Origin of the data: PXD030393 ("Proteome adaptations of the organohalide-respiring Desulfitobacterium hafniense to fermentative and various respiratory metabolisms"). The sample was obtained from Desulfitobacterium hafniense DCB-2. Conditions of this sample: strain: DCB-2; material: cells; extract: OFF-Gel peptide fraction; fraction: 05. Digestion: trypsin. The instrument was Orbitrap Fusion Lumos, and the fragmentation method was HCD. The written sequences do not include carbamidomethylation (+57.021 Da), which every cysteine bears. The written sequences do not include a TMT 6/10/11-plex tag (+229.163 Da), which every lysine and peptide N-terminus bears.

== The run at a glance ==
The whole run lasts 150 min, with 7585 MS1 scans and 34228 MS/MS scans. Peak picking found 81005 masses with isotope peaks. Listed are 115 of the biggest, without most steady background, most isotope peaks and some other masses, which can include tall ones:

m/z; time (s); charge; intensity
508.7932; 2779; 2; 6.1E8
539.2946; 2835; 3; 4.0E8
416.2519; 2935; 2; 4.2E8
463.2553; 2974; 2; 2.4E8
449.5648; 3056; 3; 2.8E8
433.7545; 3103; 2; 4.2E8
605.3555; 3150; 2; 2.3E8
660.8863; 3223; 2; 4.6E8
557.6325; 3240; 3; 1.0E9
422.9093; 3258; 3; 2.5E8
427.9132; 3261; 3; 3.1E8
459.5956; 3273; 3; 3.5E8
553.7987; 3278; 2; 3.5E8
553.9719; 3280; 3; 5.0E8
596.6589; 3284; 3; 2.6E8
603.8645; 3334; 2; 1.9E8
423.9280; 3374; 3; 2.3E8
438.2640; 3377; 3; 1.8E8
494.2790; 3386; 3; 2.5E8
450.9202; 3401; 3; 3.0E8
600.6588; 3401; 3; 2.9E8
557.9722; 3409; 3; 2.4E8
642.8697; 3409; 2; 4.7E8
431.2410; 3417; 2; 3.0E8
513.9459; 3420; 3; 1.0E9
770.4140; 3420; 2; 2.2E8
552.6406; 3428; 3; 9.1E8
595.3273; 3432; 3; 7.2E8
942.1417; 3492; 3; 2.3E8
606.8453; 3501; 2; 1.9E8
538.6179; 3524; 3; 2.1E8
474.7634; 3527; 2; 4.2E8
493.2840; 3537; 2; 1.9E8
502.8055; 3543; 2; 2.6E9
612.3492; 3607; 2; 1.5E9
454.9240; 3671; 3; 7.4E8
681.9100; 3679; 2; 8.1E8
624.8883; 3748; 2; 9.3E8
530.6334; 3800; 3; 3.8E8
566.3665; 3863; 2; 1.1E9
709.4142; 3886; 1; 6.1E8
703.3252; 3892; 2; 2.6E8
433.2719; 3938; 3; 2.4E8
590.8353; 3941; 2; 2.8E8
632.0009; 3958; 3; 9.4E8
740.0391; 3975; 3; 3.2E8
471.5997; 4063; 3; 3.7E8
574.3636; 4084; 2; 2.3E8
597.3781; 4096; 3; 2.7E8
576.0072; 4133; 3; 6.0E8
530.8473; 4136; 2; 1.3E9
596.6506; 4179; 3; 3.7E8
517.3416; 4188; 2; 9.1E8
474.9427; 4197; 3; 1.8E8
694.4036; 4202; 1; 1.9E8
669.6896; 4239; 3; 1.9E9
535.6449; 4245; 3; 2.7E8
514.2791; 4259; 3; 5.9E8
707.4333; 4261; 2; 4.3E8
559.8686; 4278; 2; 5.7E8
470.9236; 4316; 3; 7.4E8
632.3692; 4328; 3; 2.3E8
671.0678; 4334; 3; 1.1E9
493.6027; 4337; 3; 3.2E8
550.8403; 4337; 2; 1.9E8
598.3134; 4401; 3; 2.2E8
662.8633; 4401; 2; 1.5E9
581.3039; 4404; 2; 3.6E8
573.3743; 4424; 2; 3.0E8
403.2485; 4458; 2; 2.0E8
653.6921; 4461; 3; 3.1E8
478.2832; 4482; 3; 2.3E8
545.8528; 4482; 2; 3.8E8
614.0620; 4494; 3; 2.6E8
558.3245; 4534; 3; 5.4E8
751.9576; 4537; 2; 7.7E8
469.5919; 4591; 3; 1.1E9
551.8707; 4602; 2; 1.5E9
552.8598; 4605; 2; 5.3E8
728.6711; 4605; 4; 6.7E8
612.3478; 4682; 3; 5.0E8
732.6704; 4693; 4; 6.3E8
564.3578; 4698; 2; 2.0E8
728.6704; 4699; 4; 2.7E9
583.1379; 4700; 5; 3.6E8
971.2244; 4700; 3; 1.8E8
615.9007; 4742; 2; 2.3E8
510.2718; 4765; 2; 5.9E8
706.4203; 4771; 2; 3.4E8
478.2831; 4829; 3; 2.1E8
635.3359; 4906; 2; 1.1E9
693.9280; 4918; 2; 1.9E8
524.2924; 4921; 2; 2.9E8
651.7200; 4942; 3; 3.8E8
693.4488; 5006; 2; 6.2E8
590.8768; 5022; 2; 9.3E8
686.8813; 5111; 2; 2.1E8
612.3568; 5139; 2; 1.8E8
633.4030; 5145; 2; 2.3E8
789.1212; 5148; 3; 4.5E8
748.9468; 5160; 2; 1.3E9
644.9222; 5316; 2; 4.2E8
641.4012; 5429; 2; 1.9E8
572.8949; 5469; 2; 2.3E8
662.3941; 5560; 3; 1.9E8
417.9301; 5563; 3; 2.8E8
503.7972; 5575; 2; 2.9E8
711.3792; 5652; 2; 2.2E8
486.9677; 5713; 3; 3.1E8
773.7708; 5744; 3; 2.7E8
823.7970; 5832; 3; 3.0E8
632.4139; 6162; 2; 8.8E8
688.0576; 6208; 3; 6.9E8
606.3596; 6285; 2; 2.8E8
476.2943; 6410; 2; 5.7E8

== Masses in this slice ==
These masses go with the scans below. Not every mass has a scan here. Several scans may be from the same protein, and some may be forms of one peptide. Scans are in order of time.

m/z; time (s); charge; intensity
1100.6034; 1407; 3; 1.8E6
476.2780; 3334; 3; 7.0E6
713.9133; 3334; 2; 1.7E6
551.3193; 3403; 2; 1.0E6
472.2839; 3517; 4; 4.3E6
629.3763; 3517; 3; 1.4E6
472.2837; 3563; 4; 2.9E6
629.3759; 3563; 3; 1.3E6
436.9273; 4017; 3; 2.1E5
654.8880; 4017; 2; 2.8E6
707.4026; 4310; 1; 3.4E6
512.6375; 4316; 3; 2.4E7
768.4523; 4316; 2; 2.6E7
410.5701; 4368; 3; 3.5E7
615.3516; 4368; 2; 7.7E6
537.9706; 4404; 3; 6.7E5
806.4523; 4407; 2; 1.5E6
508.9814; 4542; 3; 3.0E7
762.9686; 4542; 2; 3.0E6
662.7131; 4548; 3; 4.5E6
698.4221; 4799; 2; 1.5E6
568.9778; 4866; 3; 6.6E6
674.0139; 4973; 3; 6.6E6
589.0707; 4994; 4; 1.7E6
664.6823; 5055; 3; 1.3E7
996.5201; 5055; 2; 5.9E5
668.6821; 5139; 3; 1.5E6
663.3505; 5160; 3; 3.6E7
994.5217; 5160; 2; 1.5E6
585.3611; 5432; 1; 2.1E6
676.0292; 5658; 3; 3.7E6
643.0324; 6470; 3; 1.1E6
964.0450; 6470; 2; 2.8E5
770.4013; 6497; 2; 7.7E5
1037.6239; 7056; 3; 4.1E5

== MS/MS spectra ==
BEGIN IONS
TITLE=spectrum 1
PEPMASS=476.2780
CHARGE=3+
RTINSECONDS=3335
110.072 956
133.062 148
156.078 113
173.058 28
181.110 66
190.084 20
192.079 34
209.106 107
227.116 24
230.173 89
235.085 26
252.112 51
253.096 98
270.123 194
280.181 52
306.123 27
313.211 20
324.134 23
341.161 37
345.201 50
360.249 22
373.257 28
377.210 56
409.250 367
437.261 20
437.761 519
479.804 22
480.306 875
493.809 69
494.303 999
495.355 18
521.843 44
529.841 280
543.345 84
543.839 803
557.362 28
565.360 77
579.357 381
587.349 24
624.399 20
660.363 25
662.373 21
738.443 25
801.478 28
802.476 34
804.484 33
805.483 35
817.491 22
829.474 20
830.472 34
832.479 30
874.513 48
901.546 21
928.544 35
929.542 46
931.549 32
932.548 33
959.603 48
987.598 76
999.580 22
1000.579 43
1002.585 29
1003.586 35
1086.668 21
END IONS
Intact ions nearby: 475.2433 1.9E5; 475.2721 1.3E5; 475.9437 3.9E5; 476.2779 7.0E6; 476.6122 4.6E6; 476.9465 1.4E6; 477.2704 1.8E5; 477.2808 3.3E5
Ion assignments: 110.072: immonium H; 133.062: y1; 173.058: internal-DG; 181.110: internal-AH-28; 209.106: internal-AH; 230.173: intact tag; 252.112: y2-18; 253.096: y2-17; 270.123: y2; 324.134: y3-17; 341.161: y3; 345.201: b1; 409.250: b3(2+); 437.761: b4(2+); 494.303: b5(2+); 543.839: b6(2+); 579.357: b7(2+); 817.491: b3; 874.513: b4; 959.603: a5; 987.598: b5; 1086.668: b6
Top hit: DKDGIVAHN
Confidence in the match: 0.99

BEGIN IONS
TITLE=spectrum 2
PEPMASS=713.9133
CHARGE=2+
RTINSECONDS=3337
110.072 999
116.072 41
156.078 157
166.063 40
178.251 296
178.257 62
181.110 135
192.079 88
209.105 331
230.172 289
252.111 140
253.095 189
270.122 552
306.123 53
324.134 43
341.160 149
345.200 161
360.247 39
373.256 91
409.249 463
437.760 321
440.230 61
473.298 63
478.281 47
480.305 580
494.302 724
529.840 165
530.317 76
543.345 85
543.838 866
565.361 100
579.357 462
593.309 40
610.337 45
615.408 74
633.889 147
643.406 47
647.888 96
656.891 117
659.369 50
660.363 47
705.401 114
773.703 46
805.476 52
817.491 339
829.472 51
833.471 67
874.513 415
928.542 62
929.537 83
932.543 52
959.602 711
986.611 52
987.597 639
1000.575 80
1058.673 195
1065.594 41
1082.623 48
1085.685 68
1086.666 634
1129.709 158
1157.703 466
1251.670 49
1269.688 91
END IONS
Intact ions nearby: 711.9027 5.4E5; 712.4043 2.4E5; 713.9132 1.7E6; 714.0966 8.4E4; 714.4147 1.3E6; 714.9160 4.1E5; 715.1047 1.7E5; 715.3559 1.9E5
Same neutral mass as scan 1, in a different charge state and at about the same time. The peaks in common include that scan's b4(2+), b5, b5(2+), b6, b6(2+), b7(2+), y2 and y3.
Ion assignments: 110.072: immonium H; 181.110: internal-AH-28; 209.105: internal-AH; 230.172: intact tag; 252.111: y2-18; 253.095: y2-17; 270.122: y2; 324.134: y3-17; 341.160: y3; 345.200: b1; 437.760: b4(2+); 440.230: y4; 473.298: internal-KD; 494.302: b5(2+); 530.317: internal-KDG; 543.838: b6(2+); 579.357: b7(2+); 593.309: y6-17; 610.337: y6; 643.406: internal-KDGI; 647.888: b8(2+); 705.401: precursor-17(2+); 817.491: b3; 874.513: b4; 959.602: a5; 987.597: b5; 1058.673: a6; 1065.594: y8-17; 1082.623: y8; 1086.666: b6; 1129.709: a7; 1157.703: b7
Top hit: DKDGIVAHN
Confidence in the match: 0.99

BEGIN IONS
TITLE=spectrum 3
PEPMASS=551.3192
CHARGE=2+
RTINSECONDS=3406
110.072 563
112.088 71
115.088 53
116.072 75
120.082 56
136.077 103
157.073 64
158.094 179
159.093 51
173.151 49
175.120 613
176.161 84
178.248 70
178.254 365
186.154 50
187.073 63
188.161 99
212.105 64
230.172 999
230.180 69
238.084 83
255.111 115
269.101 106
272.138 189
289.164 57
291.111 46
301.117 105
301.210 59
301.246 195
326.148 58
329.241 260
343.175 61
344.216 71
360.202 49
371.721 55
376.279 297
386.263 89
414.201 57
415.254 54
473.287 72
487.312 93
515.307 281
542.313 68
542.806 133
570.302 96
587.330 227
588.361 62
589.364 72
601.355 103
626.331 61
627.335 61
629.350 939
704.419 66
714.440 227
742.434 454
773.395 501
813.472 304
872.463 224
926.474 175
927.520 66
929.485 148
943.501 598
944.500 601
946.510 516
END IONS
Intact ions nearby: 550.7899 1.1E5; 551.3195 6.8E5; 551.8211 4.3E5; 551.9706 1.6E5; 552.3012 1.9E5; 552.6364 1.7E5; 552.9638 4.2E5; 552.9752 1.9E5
Ion assignments: 112.088: immonium R-17; 158.094: y1-17; 175.120: y1; 187.073: internal-GE; 230.172: intact tag; 272.138: y2-17; 289.164: y2; 301.117: internal-GEN; 301.246: a1; 329.241: b1; 343.175: y3-17; 360.202: y3; 386.263: b2; 414.201: internal-GENL; 473.287: y4; 487.312: a3; 515.307: b3; 542.313: precursor-18(2+); 542.806: precursor-17(2+); 570.302: y5-17; 587.330: y5; 601.355: a4; 629.350: b4; 714.440: a5; 742.434: b5; 773.395: y7; 813.472: b6; 927.520: b7
Top hit: VGENLANR
Confidence in the match: 0.99

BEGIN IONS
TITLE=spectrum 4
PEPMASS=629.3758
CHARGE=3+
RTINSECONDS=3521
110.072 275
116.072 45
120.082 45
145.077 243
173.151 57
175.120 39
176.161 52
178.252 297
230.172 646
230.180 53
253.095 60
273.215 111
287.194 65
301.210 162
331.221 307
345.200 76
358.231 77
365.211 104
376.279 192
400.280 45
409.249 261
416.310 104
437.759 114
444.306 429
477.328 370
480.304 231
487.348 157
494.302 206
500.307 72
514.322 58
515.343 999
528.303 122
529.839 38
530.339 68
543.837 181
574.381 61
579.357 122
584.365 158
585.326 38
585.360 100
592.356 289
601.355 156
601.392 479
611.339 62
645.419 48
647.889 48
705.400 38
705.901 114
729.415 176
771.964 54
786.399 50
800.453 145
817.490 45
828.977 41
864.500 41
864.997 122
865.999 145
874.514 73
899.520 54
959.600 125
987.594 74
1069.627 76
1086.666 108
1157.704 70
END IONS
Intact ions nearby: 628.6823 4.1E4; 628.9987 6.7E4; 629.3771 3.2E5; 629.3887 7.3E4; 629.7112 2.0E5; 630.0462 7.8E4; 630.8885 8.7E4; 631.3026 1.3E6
Relative to scan 1, the neutral mass is about 459.29 Da heavier. The peaks in common include scan 1's b3(2+), b4, b4(2+), b5, b5(2+), b6, b6(2+) and b7(2+). Moved by the same mass: scan 1's y1 to 592.356 (y3 here), y2 to 729.415 (y4 here), y3 to 800.453 (y5 here).
Ion assignments: 110.072: immonium H; 230.172: intact tag; 345.200: b1; 365.211: y4(2+); 376.279: y1; 409.249: b3(2+); 437.759: b4(2+); 477.328: y2; 494.302: b5(2+); 543.837: b6(2+); 579.357: b7(2+); 592.356: y3; 647.889: b8(2+); 705.400: b9(2+); 729.415: y4; 800.453: y5; 817.490: b3; 874.514: b4; 899.520: y6; 959.600: a5; 987.594: b5; 1069.627: y8; 1086.666: b6; 1157.704: b7
Top hit: DKDGIVAHN(+0.98)TK
Confidence in the match: 0.99

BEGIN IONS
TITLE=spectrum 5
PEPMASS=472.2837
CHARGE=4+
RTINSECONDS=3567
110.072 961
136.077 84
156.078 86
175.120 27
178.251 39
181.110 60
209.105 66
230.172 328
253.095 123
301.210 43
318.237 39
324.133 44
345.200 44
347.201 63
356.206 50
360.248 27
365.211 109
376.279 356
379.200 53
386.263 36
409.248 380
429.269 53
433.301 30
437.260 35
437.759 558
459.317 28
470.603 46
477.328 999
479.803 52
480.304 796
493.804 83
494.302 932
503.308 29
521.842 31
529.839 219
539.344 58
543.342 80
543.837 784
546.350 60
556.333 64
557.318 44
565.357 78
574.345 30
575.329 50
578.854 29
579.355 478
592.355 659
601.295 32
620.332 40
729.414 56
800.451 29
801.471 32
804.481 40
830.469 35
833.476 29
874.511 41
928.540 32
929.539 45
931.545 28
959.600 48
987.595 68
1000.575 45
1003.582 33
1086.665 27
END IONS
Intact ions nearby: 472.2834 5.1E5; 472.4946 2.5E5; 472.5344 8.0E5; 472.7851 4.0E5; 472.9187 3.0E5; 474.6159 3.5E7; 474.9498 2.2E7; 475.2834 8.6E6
Same neutral mass as scan 4, at another charge. The peaks in common include scan 4's b6(2+), b7(2+), y1, y2, y3, y4, y4(2+) and y5.
Ion assignments: 110.072: immonium H; 181.110: internal-AH-28; 209.105: internal-AH; 230.172: intact tag; 253.095: internal-HN(+0.98); 324.133: internal-AHN(+0.98); 345.200: b1; 356.206: y4-18(2+); 365.211: y4(2+); 376.279: y1; 409.248: b3(2+); 437.759: b4(2+); 459.317: y2-18; 470.603: b9(3+); 477.328: y2; 494.302: b5(2+); 543.837: b6(2+); 574.345: y3-18; 575.329: y3-17; 579.355: b7(2+); 592.355: y3; 729.414: y4; 800.451: y5; 874.511: b4; 959.600: a5; 987.595: b5; 1086.665: b6
Top hit: DKDGIVAHN(+0.98)TK
Confidence in the match: 0.99

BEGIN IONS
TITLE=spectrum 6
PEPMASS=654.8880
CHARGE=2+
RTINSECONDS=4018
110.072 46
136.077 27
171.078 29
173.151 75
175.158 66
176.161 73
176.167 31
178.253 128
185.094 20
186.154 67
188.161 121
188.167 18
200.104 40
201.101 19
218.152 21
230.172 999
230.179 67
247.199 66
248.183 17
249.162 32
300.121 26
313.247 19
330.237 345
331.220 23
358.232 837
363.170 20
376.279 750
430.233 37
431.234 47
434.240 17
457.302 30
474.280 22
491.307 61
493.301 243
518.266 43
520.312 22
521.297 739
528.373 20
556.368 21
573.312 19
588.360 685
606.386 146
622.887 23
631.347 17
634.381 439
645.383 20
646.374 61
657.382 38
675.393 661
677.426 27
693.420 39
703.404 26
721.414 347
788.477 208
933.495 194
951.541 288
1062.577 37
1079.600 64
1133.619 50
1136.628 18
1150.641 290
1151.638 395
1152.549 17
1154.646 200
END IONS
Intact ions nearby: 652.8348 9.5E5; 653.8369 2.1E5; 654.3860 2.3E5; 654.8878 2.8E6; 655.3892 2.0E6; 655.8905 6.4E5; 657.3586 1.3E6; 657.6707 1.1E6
Ion assignments: 136.077: immonium Y; 185.094: internal-SP; 230.172: intact tag; 300.121: internal-SPD; 330.237: a1; 358.232: b1; 376.279: y1; 474.280: y2-17; 491.307: y2; 493.301: a2; 521.297: b2; 588.360: y3; 606.386: a3; 634.381: b3; 646.374: precursor-17(2+); 657.382: y4-18; 675.393: y4; 693.420: a4; 703.404: b4-18; 721.414: b4; 788.477: y5; 933.495: b6; 951.541: y6
Top hit: QYISPDK
Confidence in the match: 0.99

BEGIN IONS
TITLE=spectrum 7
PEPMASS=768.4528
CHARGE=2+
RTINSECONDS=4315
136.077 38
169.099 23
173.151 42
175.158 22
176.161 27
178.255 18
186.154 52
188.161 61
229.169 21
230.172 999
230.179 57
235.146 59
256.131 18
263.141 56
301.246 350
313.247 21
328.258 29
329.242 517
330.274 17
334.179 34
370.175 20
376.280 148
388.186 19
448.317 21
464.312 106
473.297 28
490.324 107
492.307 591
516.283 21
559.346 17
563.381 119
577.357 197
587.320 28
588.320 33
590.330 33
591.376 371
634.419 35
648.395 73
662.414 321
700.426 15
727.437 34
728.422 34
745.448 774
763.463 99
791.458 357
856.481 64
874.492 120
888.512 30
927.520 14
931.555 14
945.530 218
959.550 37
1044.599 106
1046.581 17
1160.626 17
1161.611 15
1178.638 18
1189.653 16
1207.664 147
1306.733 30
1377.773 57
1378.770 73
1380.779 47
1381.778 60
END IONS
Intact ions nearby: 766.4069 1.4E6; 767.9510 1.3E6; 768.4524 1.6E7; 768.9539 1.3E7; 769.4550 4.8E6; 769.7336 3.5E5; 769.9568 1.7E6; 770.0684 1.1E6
Ion assignments: 136.077: immonium Y; 169.099: internal-PA; 230.172: intact tag; 235.146: internal-YV-28; 256.131: internal-PAS; 263.141: internal-YV; 301.246: a1; 329.242: b1; 334.179: internal-YVA; 370.175: internal-PASN; 376.280: y1; 464.312: a2; 473.297: y2-17; 490.324: y2; 492.307: b2; 559.346: y3-18; 563.381: a3; 577.357: y3; 591.376: b3; 634.419: a4; 648.395: y4; 662.414: b4; 727.437: y5-18; 728.422: y5-17; 745.448: y5; 763.463: a5; 791.458: b5; 856.481: y6-18; 874.492: y6; 888.512: b6; 927.520: y7-18; 931.555: a7; 945.530: y7; 959.550: b7; 1044.599: y8; 1046.581: b8; 1160.626: b9; 1189.653: y9-18; 1207.664: y9
Top hit: VYVAEPASNK
Confidence in the match: 0.99

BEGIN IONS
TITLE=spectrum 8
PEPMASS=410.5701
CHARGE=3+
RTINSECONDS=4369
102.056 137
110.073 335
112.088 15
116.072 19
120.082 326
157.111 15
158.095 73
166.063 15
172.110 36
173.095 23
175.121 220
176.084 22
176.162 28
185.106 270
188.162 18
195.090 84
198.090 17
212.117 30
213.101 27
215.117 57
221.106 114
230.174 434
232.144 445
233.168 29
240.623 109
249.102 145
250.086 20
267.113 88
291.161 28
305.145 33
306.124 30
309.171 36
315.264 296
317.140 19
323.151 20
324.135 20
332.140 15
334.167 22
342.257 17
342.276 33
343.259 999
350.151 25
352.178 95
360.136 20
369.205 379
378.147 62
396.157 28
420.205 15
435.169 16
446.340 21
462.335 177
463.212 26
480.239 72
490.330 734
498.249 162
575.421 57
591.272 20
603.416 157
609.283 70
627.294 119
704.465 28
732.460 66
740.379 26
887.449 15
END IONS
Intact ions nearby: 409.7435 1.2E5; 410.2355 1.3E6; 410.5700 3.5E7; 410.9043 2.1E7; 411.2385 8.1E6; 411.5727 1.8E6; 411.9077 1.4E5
Ion assignments: 102.056: immonium E; 110.073: immonium H; 112.088: immonium R-17; 120.082: immonium F; 157.111: y1-18; 158.095: y1-17; 175.121: y1; 185.106: y3(2+); 195.090: internal-HG; 215.117: y2-17; 230.174: intact tag; 232.144: y2; 240.623: y4-18(2+); 249.102: internal-EH-18; 267.113: internal-EH; 305.145: y5-18(2+); 306.124: internal-EHG-18; 315.264: a1; 324.135: internal-EHG; 343.259: b1; 352.178: y3-17; 369.205: y3; 378.147: internal-EEH-18; 396.157: internal-EEH; 462.335: a2; 480.239: y4-18; 490.330: b2; 498.249: y4; 575.421: a3; 603.416: b3; 609.283: y5-18; 627.294: y5; 704.465: a4; 732.460: b4; 740.379: y6; 887.449: y7
Top hit: LFLEEHGR
Confidence in the match: 0.99

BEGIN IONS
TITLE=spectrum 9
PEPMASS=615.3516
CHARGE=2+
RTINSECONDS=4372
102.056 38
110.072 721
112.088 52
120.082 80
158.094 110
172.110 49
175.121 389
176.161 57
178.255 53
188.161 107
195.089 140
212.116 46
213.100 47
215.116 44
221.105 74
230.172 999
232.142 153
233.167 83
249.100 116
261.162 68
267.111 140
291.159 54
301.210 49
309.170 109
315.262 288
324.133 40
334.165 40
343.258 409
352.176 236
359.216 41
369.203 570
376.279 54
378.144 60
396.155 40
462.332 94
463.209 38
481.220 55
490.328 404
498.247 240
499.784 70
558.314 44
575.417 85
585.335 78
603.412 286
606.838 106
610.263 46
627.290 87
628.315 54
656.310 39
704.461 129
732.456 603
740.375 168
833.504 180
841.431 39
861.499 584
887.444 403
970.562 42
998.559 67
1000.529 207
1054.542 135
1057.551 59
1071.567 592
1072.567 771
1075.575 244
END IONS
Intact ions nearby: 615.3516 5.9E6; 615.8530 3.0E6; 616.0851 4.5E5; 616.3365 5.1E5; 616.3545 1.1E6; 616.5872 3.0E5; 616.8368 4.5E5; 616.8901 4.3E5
The same neutral mass as scan 8, in a different charge state and at about the same time. Shared peaks include that scan's b4, y1, y2, y3, y4, y5, y6 and y7.
Ion assignments: 102.056: immonium E; 110.072: immonium H; 112.088: immonium R-17; 120.082: immonium F; 158.094: y1-17; 175.121: y1; 195.089: internal-HG; 215.116: y2-17; 230.172: intact tag; 232.142: y2; 233.167: internal-FL-28; 249.100: internal-EH-18; 261.162: internal-FL; 267.111: internal-EH; 315.262: a1; 324.133: internal-EHG; 343.258: b1; 352.176: y3-17; 369.203: y3; 378.144: internal-EEH-18; 396.155: internal-EEH; 462.332: a2; 481.220: y4-17; 490.328: b2; 498.247: y4; 499.784: b6(2+); 575.417: a3; 603.412: b3; 606.838: precursor-17(2+); 610.263: y5-17; 627.290: y5; 704.461: a4; 732.456: b4; 740.375: y6; 833.504: a5; 861.499: b5; 887.444: y7; 970.562: a6; 998.559: b6
Top hit: LFLEEHGR
Confidence in the match: 0.99

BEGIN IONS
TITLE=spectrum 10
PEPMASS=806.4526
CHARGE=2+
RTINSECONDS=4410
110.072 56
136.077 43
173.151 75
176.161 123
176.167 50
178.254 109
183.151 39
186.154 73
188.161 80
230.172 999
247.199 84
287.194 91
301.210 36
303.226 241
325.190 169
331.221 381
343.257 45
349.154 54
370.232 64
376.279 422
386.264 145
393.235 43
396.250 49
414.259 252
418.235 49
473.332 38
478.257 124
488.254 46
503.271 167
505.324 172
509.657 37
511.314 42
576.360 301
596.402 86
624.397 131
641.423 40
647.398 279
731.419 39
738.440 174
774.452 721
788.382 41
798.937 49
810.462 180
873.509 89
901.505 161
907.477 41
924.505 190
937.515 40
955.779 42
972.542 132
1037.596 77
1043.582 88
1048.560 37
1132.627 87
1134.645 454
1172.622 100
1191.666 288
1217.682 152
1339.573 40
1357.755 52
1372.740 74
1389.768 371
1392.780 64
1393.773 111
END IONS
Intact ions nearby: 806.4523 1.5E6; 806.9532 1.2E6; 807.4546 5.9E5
Ion assignments: 136.077: immonium Y; 230.172: intact tag; 303.226: a1; 325.190: internal-PLN; 331.221: b1; 349.154: internal-NYA; 376.279: y1; 414.259: b2-64; 478.257: b2; 488.254: internal-PLNY; 505.324: y2; 511.314: b3-64; 576.360: y3; 624.397: b4-64; 647.398: y4; 738.440: b5-64; 774.452: precursor-64(2+); 810.462: y5; 901.505: b6-64; 907.477: y6-17; 924.505: y6; 972.542: b7-64; 1037.596: y7; 1043.582: b8-64; 1134.645: y8; 1172.622: b9-64; 1217.682: y9-64
Top hit: TM(+15.99)PLNYAAEK
Confidence in the match: 0.99

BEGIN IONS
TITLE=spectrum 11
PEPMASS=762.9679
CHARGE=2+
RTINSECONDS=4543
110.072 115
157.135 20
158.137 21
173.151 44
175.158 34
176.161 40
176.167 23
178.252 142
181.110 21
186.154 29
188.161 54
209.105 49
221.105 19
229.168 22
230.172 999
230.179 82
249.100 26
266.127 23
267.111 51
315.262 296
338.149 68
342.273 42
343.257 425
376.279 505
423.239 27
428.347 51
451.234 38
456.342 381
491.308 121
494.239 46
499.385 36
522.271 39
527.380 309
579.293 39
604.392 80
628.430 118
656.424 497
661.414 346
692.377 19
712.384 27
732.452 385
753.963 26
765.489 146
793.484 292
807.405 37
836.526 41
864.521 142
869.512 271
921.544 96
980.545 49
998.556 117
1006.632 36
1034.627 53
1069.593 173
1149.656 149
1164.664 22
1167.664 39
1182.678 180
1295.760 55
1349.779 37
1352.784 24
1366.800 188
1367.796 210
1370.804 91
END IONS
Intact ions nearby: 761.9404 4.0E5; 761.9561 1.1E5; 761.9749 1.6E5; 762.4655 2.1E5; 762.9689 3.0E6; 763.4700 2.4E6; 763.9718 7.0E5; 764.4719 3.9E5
Ion assignments: 110.072: immonium H; 181.110: internal-HA-28; 209.105: internal-HA; 230.172: intact tag; 249.100: internal-EH-18; 266.127: internal-HAG; 267.111: internal-EH; 315.262: a1; 338.149: internal-AEH; 343.257: b1; 376.279: y1; 428.347: a2; 451.234: internal-LAEH; 456.342: b2; 491.308: y2; 499.385: a3; 527.380: b3; 604.392: y3; 628.430: a4; 656.424: b4; 661.414: y4; 732.452: y5; 753.963: precursor-18(2+); 765.489: a5; 793.484: b5; 836.526: a6; 864.521: b6; 869.512: y6; 921.544: b7; 980.545: y7-18; 998.556: y7; 1006.632: a8; 1034.627: b8; 1069.593: y8; 1149.656: b9; 1164.664: y9-18; 1182.678: y9
Top hit: ILAEHAGLDK
Confidence in the match: 0.99

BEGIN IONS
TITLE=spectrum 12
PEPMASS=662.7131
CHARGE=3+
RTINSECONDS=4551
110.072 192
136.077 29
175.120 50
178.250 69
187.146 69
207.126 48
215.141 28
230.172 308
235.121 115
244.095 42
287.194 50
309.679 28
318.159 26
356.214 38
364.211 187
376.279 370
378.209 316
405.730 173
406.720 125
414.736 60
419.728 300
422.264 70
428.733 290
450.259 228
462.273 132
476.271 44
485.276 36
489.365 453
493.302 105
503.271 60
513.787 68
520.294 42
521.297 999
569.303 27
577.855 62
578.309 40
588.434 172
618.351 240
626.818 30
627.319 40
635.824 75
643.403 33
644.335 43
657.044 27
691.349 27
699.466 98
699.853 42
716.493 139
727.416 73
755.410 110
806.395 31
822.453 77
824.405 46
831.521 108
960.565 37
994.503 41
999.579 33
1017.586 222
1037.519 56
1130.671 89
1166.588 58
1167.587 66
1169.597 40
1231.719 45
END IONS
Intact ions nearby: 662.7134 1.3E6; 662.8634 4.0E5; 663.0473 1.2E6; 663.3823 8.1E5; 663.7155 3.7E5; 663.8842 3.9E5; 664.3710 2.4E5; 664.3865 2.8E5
Ion assignments: 110.072: immonium H; 136.077: immonium Y; 187.146: internal-TL-28; 207.126: internal-PH-28; 215.141: internal-TL; 230.172: intact tag; 235.121: internal-PH; 244.095: internal-DQ; 287.194: b1; 376.279: y1; 378.209: b5(2+); 419.728: b6-18(2+); 422.264: a2; 428.733: b6(2+); 450.259: b2; 476.271: b7-18(2+); 485.276: b7(2+); 489.365: y2; 493.302: a3; 513.787: b8(2+); 521.297: b3; 569.303: b9-18(2+); 578.309: b9(2+); 588.434: y3; 618.351: b4; 626.818: b10-18(2+); 627.319: b10-18(2+) iso1; 635.824: b10(2+); 657.044: precursor-17(3+); 699.466: y4-17; 699.853: b11(2+); 716.493: y4; 727.416: a5; 755.410: b5; 831.521: y5; 960.565: y6; 999.579: y7-18; 1017.586: y7; 1130.671: y8; 1231.719: y9
Top hit: GYAPHTLGEDQVLK
Confidence in the match: 0.99

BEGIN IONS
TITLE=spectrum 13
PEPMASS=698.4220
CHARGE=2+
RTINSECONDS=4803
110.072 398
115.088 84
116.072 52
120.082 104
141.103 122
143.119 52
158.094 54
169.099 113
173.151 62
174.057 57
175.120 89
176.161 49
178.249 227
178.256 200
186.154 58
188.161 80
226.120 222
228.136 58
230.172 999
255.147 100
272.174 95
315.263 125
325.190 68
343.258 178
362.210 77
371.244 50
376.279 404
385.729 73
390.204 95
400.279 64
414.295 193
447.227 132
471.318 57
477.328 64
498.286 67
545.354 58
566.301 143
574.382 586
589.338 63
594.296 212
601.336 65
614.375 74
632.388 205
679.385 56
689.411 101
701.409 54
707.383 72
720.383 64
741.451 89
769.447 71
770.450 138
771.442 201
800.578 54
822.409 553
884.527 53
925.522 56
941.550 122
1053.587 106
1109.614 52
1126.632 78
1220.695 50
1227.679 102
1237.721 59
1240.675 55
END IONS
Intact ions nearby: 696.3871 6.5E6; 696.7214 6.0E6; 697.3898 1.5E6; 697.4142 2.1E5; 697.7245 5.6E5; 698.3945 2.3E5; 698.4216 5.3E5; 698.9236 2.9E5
Ion assignments: 120.082: immonium F; 230.172: intact tag; 315.263: a1; 343.258: b1; 376.279: y1; 400.279: b2; 471.318: b3; 689.411: precursor-18(2+); 701.409: b5; 925.522: y6; 1053.587: y8
Top hit: IGATEATFK
Confidence in the match: 0.90

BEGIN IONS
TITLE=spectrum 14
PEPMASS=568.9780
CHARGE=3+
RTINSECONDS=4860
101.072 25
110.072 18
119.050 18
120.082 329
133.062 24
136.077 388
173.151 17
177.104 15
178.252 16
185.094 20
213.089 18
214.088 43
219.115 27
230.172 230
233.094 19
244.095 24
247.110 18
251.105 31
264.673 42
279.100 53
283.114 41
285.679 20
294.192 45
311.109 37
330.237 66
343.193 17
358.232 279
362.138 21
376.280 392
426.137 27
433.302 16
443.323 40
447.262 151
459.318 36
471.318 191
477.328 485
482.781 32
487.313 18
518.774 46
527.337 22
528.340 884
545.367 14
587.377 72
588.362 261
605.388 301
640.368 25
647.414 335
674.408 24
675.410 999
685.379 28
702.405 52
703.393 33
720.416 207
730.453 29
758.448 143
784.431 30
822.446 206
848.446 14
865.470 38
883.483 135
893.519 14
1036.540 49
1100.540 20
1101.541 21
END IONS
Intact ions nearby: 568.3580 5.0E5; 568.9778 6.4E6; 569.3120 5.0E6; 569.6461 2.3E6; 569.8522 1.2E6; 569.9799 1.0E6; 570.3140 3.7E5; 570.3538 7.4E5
Ion assignments: 101.072: immonium Q; 120.082: immonium F; 136.077: immonium Y; 230.172: intact tag; 244.095: internal-DQ; 251.105: internal-YD-28; 279.100: internal-YD; 283.114: internal-M(+15.99)Y-28; 294.192: y3-18(2+); 311.109: internal-M(+15.99)Y; 330.237: a1; 358.232: b1; 376.280: y1; 426.137: internal-M(+15.99)YD; 443.323: a2; 459.318: y2-18; 471.318: b2; 477.328: y2; 528.340: b3; 587.377: y3-18; 588.362: y3-17; 605.388: y3; 647.414: a4; 675.410: b4; 702.405: y4-18; 703.393: y4-17; 720.416: y4; 758.448: b5-64; 822.446: b5; 865.470: y5-18; 883.483: y5; 1036.540: b7-64; 1100.540: b7; 1101.541: b7 iso1
Top hit: QLGFM(+15.99)YDQTK
Confidence in the match: 0.99

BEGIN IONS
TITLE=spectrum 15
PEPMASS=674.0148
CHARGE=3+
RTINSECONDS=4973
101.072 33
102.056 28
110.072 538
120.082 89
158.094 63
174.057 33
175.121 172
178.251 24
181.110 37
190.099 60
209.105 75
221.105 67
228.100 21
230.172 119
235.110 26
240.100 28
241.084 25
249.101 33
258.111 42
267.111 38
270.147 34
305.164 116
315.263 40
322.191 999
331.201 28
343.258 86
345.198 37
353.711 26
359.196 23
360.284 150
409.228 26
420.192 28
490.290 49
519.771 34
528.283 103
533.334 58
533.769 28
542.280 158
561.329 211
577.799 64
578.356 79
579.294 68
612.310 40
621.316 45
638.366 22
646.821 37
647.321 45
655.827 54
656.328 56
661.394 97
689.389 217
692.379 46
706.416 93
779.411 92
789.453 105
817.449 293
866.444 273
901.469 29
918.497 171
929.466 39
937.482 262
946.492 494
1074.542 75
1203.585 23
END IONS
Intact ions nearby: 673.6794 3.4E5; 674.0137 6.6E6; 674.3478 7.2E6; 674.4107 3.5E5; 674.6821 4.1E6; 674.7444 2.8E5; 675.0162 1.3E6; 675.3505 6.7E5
Ion assignments: 101.072: immonium Q; 102.056: immonium E; 110.072: immonium H; 120.082: immonium F; 158.094: y1-17; 175.121: y1; 181.110: internal-HA-28; 209.105: internal-HA; 230.172: intact tag; 240.100: internal-QE-18; 249.101: internal-EH-18; 258.111: internal-QE; 267.111: internal-EH; 305.164: y2-17; 315.263: a1; 322.191: y2; 343.258: b1; 359.196: internal-ASSL; 420.192: y3-17; 533.334: a2; 533.769: b6-17(2+); 542.280: b6(2+); 561.329: b2; 577.799: b7(2+); 579.294: y5; 612.310: b8-18(2+); 621.316: b8(2+); 655.827: b9-18(2+); 656.328: b9-18(2+) iso1; 661.394: a3; 689.389: b3; 692.379: y6; 779.411: y7; 789.453: a4; 817.449: b4; 866.444: y8; 918.497: a5; 929.466: b5-17; 937.482: y9; 946.492: b5; 1074.542: y10; 1203.585: y11
Top hit: LW(+31.99)QQEHASSLAADFR
Confidence in the match: 0.90

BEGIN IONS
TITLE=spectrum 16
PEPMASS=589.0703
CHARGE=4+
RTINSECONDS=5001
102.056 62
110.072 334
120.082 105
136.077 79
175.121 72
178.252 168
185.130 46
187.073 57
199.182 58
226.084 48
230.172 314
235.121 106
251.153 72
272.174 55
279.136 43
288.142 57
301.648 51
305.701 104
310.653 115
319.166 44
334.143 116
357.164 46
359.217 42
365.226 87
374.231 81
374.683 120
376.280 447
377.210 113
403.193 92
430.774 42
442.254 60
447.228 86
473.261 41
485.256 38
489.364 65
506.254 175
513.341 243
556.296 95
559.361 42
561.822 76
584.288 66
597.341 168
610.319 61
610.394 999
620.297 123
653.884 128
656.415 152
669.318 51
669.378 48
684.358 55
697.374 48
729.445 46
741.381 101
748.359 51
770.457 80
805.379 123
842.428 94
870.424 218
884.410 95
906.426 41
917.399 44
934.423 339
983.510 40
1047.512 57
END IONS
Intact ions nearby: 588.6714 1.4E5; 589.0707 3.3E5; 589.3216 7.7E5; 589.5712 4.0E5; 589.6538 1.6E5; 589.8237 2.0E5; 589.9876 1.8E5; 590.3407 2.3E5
Ion assignments: 102.056: immonium E; 110.072: immonium H; 120.082: immonium F; 185.130: internal-LA; 187.073: internal-GE; 230.172: intact tag; 235.121: internal-HP; 251.153: internal-IH; 305.701: y3(2+); 334.143: internal-AFD; 374.231: y4(2+); 376.280: y1; 377.210: b1; 430.774: y5(2+); 442.254: b2-64; 447.228: internal-LAFD; 506.254: b2; 513.341: y2; 556.296: b3-64; 561.822: y7(2+); 597.341: y8(2+); 610.394: y3; 620.297: b3; 653.884: y9(2+); 684.358: b4-64; 729.445: y4-18; 741.381: b5-64; 748.359: b4; 805.379: b5; 870.424: b6-64; 906.426: a6; 917.399: b6-17; 934.423: b6; 983.510: b7-64; 1047.512: b7
Top hit: M(+15.99)ENQGEILAFDIHPHK
Confidence in the match: 0.99

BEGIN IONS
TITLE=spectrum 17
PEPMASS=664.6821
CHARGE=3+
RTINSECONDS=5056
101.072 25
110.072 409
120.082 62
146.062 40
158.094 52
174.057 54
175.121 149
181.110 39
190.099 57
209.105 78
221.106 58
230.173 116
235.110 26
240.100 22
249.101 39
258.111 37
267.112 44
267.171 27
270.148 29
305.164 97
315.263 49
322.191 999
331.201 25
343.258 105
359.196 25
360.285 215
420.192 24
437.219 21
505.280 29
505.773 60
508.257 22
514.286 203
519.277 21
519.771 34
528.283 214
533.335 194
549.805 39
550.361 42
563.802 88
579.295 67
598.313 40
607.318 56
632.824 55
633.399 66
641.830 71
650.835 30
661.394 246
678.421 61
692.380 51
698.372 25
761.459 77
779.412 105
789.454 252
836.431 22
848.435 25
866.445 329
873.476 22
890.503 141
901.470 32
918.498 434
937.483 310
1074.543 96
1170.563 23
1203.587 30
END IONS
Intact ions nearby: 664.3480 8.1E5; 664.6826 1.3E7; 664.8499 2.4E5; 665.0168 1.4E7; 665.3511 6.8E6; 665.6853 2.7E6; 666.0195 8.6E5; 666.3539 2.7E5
Relative to scan 15, the neutral mass is about 28.00 Da lighter. The peaks in common include that scan's y2, y5, y6, y7, y8, y9, y10 and y11. Moved by the same mass, divided by the ion's charge: that scan's b2 to 533.335, b3 to 661.394, b4 to 789.454, b5 to 918.498, b6(2+) to 528.283.
Ion assignments: 101.072: immonium Q; 110.072: immonium H; 120.082: immonium F; 158.094: y1-17; 175.121: y1; 181.110: internal-HA-28; 209.105: internal-HA; 230.173: intact tag; 240.100: internal-QE-18; 249.101: internal-EH-18; 258.111: internal-QE; 267.112: internal-EH; 305.164: y2-17; 315.263: a1; 322.191: y2; 343.258: b1; 359.196: internal-ASSL; 420.192: y3-17; 437.219: y3; 508.257: y4; 519.277: b6-18(2+); 519.771: b6-17(2+); 528.283: b6(2+); 533.335: b2; 563.802: b7(2+); 579.295: y5; 598.313: b8-18(2+); 607.318: b8(2+); 633.399: a3; 641.830: b9-18(2+); 650.835: b9(2+); 661.394: b3; 692.380: y6; 698.372: b10-18(2+); 761.459: a4; 779.412: y7; 789.454: b4; 848.435: y8-18; 866.445: y8; 890.503: a5; 901.470: b5-17; 918.498: b5; 937.483: y9; 1074.543: y10; 1203.587: y11
Top hit: LW(+3.99)QQEHASSLAADFR
Confidence in the match: 0.90

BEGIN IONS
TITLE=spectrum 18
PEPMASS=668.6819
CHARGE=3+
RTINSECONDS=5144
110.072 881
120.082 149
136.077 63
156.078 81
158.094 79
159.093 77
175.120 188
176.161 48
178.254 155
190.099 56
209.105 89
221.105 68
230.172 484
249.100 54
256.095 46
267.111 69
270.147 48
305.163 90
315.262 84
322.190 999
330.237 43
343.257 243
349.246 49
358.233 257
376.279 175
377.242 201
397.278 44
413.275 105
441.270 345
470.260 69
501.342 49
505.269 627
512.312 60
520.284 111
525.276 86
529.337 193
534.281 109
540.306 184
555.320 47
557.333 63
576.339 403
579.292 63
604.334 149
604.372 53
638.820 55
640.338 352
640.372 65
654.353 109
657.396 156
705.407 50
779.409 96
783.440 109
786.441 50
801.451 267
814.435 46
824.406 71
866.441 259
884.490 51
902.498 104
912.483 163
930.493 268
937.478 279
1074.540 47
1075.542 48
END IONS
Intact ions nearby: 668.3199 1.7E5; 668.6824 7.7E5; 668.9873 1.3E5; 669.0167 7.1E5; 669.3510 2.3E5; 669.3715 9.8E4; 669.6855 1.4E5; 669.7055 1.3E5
Ion assignments: none made
Top hit: unknown

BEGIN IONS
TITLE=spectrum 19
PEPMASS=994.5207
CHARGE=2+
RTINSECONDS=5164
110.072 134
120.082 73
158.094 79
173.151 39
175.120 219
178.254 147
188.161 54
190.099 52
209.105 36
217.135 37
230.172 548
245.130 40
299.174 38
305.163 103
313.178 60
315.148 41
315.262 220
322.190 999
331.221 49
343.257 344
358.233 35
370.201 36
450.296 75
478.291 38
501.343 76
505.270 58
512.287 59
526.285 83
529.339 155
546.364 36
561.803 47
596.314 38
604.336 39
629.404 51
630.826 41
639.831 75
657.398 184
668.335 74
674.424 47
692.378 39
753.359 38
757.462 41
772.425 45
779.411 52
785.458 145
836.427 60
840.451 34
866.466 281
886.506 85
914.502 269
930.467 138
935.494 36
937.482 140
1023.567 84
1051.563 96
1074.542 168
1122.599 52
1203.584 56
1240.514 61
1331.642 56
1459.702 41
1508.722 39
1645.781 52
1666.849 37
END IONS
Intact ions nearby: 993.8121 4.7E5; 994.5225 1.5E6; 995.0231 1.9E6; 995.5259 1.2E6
Relative to scan 17, the neutral mass is about 4.00 Da lighter. Recurring here: scan 17's b1, y1, y2, y6, y7, y9, y10 and y11. Moved by the same mass, divided by the ion's charge: scan 17's b2 to 529.339, b3 to 657.398, b4 to 785.458, b5 to 914.502, b7(2+) to 561.803.
Ion assignments: 110.072: immonium H; 120.082: immonium F; 158.094: y1-17; 175.120: y1; 209.105: internal-HA; 230.172: intact tag; 305.163: y2-17; 315.148: internal-WQ; 315.262: a1; 322.190: y2; 343.257: b1; 501.343: a2; 529.339: b2; 561.803: b7(2+); 596.314: b8-18(2+); 629.404: a3; 639.831: b9-18(2+); 657.398: b3; 692.378: y6; 757.462: a4; 779.411: y7; 785.458: b4; 886.506: a5; 914.502: b5; 937.482: y9; 1023.567: a6; 1051.563: b6; 1074.542: y10; 1122.599: b7; 1203.584: y11; 1331.642: y12; 1459.702: y13; 1645.781: y14; 1666.849: b13
Top hit: LWQQEHASSLAADFR
Confidence in the match: 0.99

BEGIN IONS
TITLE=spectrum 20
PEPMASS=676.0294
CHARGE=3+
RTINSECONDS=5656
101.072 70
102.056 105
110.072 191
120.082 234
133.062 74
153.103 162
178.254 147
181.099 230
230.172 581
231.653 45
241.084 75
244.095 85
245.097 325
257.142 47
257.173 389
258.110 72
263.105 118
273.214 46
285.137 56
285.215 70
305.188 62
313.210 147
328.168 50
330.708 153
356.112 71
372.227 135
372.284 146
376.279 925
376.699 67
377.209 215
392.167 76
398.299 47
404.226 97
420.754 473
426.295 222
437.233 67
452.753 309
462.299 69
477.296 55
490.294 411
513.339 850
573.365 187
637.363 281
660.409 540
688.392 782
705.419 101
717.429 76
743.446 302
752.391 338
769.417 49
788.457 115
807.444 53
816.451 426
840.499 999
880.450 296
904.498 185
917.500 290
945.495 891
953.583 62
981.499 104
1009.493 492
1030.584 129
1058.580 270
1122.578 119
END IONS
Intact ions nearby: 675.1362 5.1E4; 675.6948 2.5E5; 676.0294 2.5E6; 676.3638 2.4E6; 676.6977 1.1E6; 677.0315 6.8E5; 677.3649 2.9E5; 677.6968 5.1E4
Ion assignments: none made
Top hit: no confident match

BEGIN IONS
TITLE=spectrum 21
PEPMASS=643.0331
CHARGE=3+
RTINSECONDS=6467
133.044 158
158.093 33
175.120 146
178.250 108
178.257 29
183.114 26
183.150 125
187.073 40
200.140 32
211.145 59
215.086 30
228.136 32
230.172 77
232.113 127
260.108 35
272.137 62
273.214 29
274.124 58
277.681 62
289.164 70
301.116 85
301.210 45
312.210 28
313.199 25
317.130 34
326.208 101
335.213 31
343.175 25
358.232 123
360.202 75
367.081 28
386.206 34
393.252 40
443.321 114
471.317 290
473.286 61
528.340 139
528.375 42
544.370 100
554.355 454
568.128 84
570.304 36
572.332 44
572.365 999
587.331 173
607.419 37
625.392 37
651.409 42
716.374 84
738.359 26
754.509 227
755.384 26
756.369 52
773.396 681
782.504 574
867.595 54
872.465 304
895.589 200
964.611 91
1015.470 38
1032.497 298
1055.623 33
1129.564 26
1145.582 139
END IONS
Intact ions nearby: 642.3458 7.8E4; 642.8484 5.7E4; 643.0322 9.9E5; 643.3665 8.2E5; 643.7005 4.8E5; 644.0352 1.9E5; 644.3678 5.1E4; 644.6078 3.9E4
Relative to scan 3, this peptide measures about 825.45 Da heavier. The peaks in common include scan 3's y1, y2, y3, y4, y5 and y7.
Ion assignments: 133.044: immonium C(cam); 158.093: y1-17; 175.120: y1; 183.150: internal-PI-28; 187.073: internal-GE; 200.140: internal-NL-28; 211.145: internal-PI; 228.136: internal-NL; 230.172: intact tag; 232.113: internal-CV-28; 260.108: internal-CV; 272.137: y2-17; 273.214: a1; 274.124: internal-LC; 289.164: y2; 301.116: internal-GEN; 301.210: b1; 317.130: internal-CVG; 343.175: y3-17; 358.232: b2; 360.202: y3; 443.321: a3; 471.317: b3; 473.286: y4; 544.370: a4; 554.355: b4-18; 570.304: y5-17; 572.365: b4; 587.331: y5; 651.409: b5-18; 716.374: y6; 754.509: a6; 755.384: y7-18; 756.369: y7-17; 773.396: y7; 782.504: b6; 867.595: a7; 872.465: y8; 895.589: b7; 1015.470: y9-17; 1032.497: y9; 1055.623: b8; 1145.582: y10
Top hit: AGLTPILCVGENLANR
Confidence in the match: 0.99

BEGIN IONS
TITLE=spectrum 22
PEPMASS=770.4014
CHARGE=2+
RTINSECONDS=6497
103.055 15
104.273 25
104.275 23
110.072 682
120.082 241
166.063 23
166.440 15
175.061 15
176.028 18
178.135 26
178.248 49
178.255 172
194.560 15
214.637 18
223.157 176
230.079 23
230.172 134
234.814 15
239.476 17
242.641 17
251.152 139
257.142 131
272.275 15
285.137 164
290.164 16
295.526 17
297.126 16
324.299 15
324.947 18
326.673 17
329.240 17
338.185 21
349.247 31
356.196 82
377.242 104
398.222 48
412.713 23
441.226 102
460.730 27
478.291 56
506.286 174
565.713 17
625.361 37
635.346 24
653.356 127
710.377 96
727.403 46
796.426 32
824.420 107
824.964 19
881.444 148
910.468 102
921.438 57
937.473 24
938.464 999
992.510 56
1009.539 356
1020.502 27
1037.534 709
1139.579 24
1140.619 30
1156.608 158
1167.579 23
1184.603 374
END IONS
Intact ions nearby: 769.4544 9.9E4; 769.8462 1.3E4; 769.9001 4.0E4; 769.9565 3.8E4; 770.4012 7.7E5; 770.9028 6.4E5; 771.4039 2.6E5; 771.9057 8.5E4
Ion assignments: 110.072: immonium H; 120.082: immonium F; 223.157: internal-HL-28; 230.172: intact tag; 251.152: internal-HL; 257.142: internal-FH-28; 285.137: internal-FH; 338.185: y3-18; 349.247: a1; 356.196: y3; 377.242: b1; 398.222: internal-FHL; 441.226: internal-GVFH; 478.291: a2; 506.286: b2; 625.361: a3; 635.346: b3-18; 653.356: b3; 710.377: b4; 796.426: a5; 824.420: b5; 881.444: b6; 910.468: a7; 921.438: b7-17; 938.464: b7; 1009.539: a8; 1020.502: b8-17; 1037.534: b8; 1156.608: a9; 1167.579: b9-17; 1184.603: b9
Top hit: FEFGNGGVFHLS
Confidence in the match: 0.99

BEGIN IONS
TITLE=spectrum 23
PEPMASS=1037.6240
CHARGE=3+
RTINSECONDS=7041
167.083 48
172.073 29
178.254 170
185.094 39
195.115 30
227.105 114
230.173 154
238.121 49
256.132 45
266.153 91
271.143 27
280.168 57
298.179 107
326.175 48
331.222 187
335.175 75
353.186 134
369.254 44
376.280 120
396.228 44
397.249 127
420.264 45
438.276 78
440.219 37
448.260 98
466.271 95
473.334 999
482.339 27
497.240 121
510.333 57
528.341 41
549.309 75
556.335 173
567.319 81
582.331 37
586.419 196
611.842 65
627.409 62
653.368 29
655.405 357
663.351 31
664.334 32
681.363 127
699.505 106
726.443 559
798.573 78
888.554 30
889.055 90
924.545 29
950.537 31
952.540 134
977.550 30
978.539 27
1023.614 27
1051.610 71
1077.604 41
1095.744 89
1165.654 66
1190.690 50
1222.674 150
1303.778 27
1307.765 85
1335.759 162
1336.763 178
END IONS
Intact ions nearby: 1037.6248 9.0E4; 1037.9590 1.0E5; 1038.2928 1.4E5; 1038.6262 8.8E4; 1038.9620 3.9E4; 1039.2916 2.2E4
Ion assignments: 167.083: internal-PS-18; 172.073: internal-NG; 185.094: internal-PS; 195.115: internal-PP; 227.105: internal-PE; 230.173: intact tag; 238.121: internal-PAS-18; 256.132: internal-PAS; 266.153: internal-PPA; 271.143: internal-VNG; 280.168: internal-PSL-18; 298.179: internal-PSL; 326.175: internal-PEV; 331.222: b1; 353.186: internal-PPAS; 376.280: y1; 396.228: internal-PGAVA; 397.249: internal-PSLV; 440.219: internal-PEVN; 466.271: internal-PPASI; 473.334: y2; 497.240: internal-PEVNG; 510.333: internal-PSLVI; 528.341: a4; 556.335: b4; 567.319: internal-PPASIT; 586.419: y3; 627.409: a5; 655.405: b5; 699.505: y4; 726.443: b6; 798.573: y5; 888.554: y15(2+); 924.545: a8; 952.540: b8; 1023.614: a9; 1051.610: b9; 1095.744: y8; 1165.654: b10; 1222.674: b11; 1307.765: a12; 1335.759: b12; 1336.763: b12 iso1
Top hit: TPGAVAPEVNGLPPASITNPSLVIIPK
Confidence in the match: 0.99

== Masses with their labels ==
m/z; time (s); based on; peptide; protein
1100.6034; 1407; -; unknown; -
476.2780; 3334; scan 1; DKDGIVAHN; 4Fe-4S ferredoxin iron-sulfur binding domain protein (B8G2M8)
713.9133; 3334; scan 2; DKDGIVAHN; 4Fe-4S ferredoxin iron-sulfur binding domain protein (B8G2M8)
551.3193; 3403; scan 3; VGENLANR; tpiA
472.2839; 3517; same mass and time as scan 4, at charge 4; DKDGIVAHN(+0.98)TK; 4Fe-4S ferredoxin iron-sulfur binding domain protein (B8G2M8)
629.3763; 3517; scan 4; DKDGIVAHN(+0.98)TK; 4Fe-4S ferredoxin iron-sulfur binding domain protein (B8G2M8)
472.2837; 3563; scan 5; DKDGIVAHN(+0.98)TK; 4Fe-4S ferredoxin iron-sulfur binding domain protein (B8G2M8)
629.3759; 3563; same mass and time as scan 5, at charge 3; DKDGIVAHN(+0.98)TK; 4Fe-4S ferredoxin iron-sulfur binding domain protein (B8G2M8)
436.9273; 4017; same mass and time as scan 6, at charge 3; QYISPDK; Haloacid dehalogenase domain protein hydrolase (B8G044)
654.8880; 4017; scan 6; QYISPDK; Haloacid dehalogenase domain protein hydrolase (B8G044)
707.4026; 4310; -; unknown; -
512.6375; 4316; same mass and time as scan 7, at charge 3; VYVAEPASNK; 4Fe-4S ferredoxin iron-sulfur binding domain protein (B8G2M8)
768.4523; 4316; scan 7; VYVAEPASNK; 4Fe-4S ferredoxin iron-sulfur binding domain protein (B8G2M8)
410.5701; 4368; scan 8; LFLEEHGR; Negative regulator of genetic competence (B8FTL9)
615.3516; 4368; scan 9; LFLEEHGR; Negative regulator of genetic competence (B8FTL9)
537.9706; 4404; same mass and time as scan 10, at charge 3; TM(+15.99)PLNYAAEK; Putative formate dehydrogenase formation protein FdhE (B8FUK3)
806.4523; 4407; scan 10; TM(+15.99)PLNYAAEK; Putative formate dehydrogenase formation protein FdhE (B8FUK3)
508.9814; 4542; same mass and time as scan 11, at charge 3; ILAEHAGLDK; leuC
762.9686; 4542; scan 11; ILAEHAGLDK; leuC
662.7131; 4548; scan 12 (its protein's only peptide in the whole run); GYAPHTLGEDQVLK; Uncharacterized protein (B8FY66) (rests on one peptide)
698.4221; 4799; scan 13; IGATEATFK; Ig domain protein group 2 domain protein (B8FQK0)
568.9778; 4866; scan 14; QLGFM(+15.99)YDQTK; 4Fe-4S ferredoxin iron-sulfur binding domain protein (B8G2M8)
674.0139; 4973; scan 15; LW(+31.99)QQEHASSLAADFR; Putative formate dehydrogenase formation protein FdhE (B8FUK3)
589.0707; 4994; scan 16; M(+15.99)ENQGEILAFDIHPHK; 16S rRNA (cytosine(967)-C(5))-methyltransferase (B8FS79)
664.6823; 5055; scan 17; LW(+3.99)QQEHASSLAADFR; Putative formate dehydrogenase formation protein FdhE (B8FUK3)
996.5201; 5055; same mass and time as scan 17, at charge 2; LW(+3.99)QQEHASSLAADFR; Putative formate dehydrogenase formation protein FdhE (B8FUK3)
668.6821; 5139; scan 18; unknown; -
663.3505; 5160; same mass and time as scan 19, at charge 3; LWQQEHASSLAADFR; Putative formate dehydrogenase formation protein FdhE (B8FUK3)
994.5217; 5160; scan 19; LWQQEHASSLAADFR; Putative formate dehydrogenase formation protein FdhE (B8FUK3)
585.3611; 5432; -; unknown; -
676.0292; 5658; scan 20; unknown; -
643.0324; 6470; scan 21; AGLTPILCVGENLANR; tpiA
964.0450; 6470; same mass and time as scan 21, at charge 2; AGLTPILCVGENLANR; tpiA
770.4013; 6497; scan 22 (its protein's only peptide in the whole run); FEFGNGGVFHLS; Nitroreductase (B8FS29) (rests on one peptide)
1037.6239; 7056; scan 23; TPGAVAPEVNGLPPASITNPSLVIIPK; 4Fe-4S ferredoxin iron-sulfur binding domain protein (B8G2M8)

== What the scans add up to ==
- Scans 1, 2, 4, 5, 7, 14 and 23: 5 peptides of 4Fe-4S ferredoxin iron-sulfur binding domain protein (Dhaf_3360, B8G2M8). These scans cover residues 50-59, 85-94, 122-132 and 197-223 of its 224 residues.
- Scans 3 and 21: 2 peptides of Triosephosphate isomerase (tpiA, B8FXW1). These scans cover residues 121-136 of its 255 residues.
- Scans 10, 15, 17 and 19: 2 peptides of Putative formate dehydrogenase formation protein FdhE (Dhaf_4268, B8FUK3). These scans cover residues 31-45 and 224-233 of its 242 residues.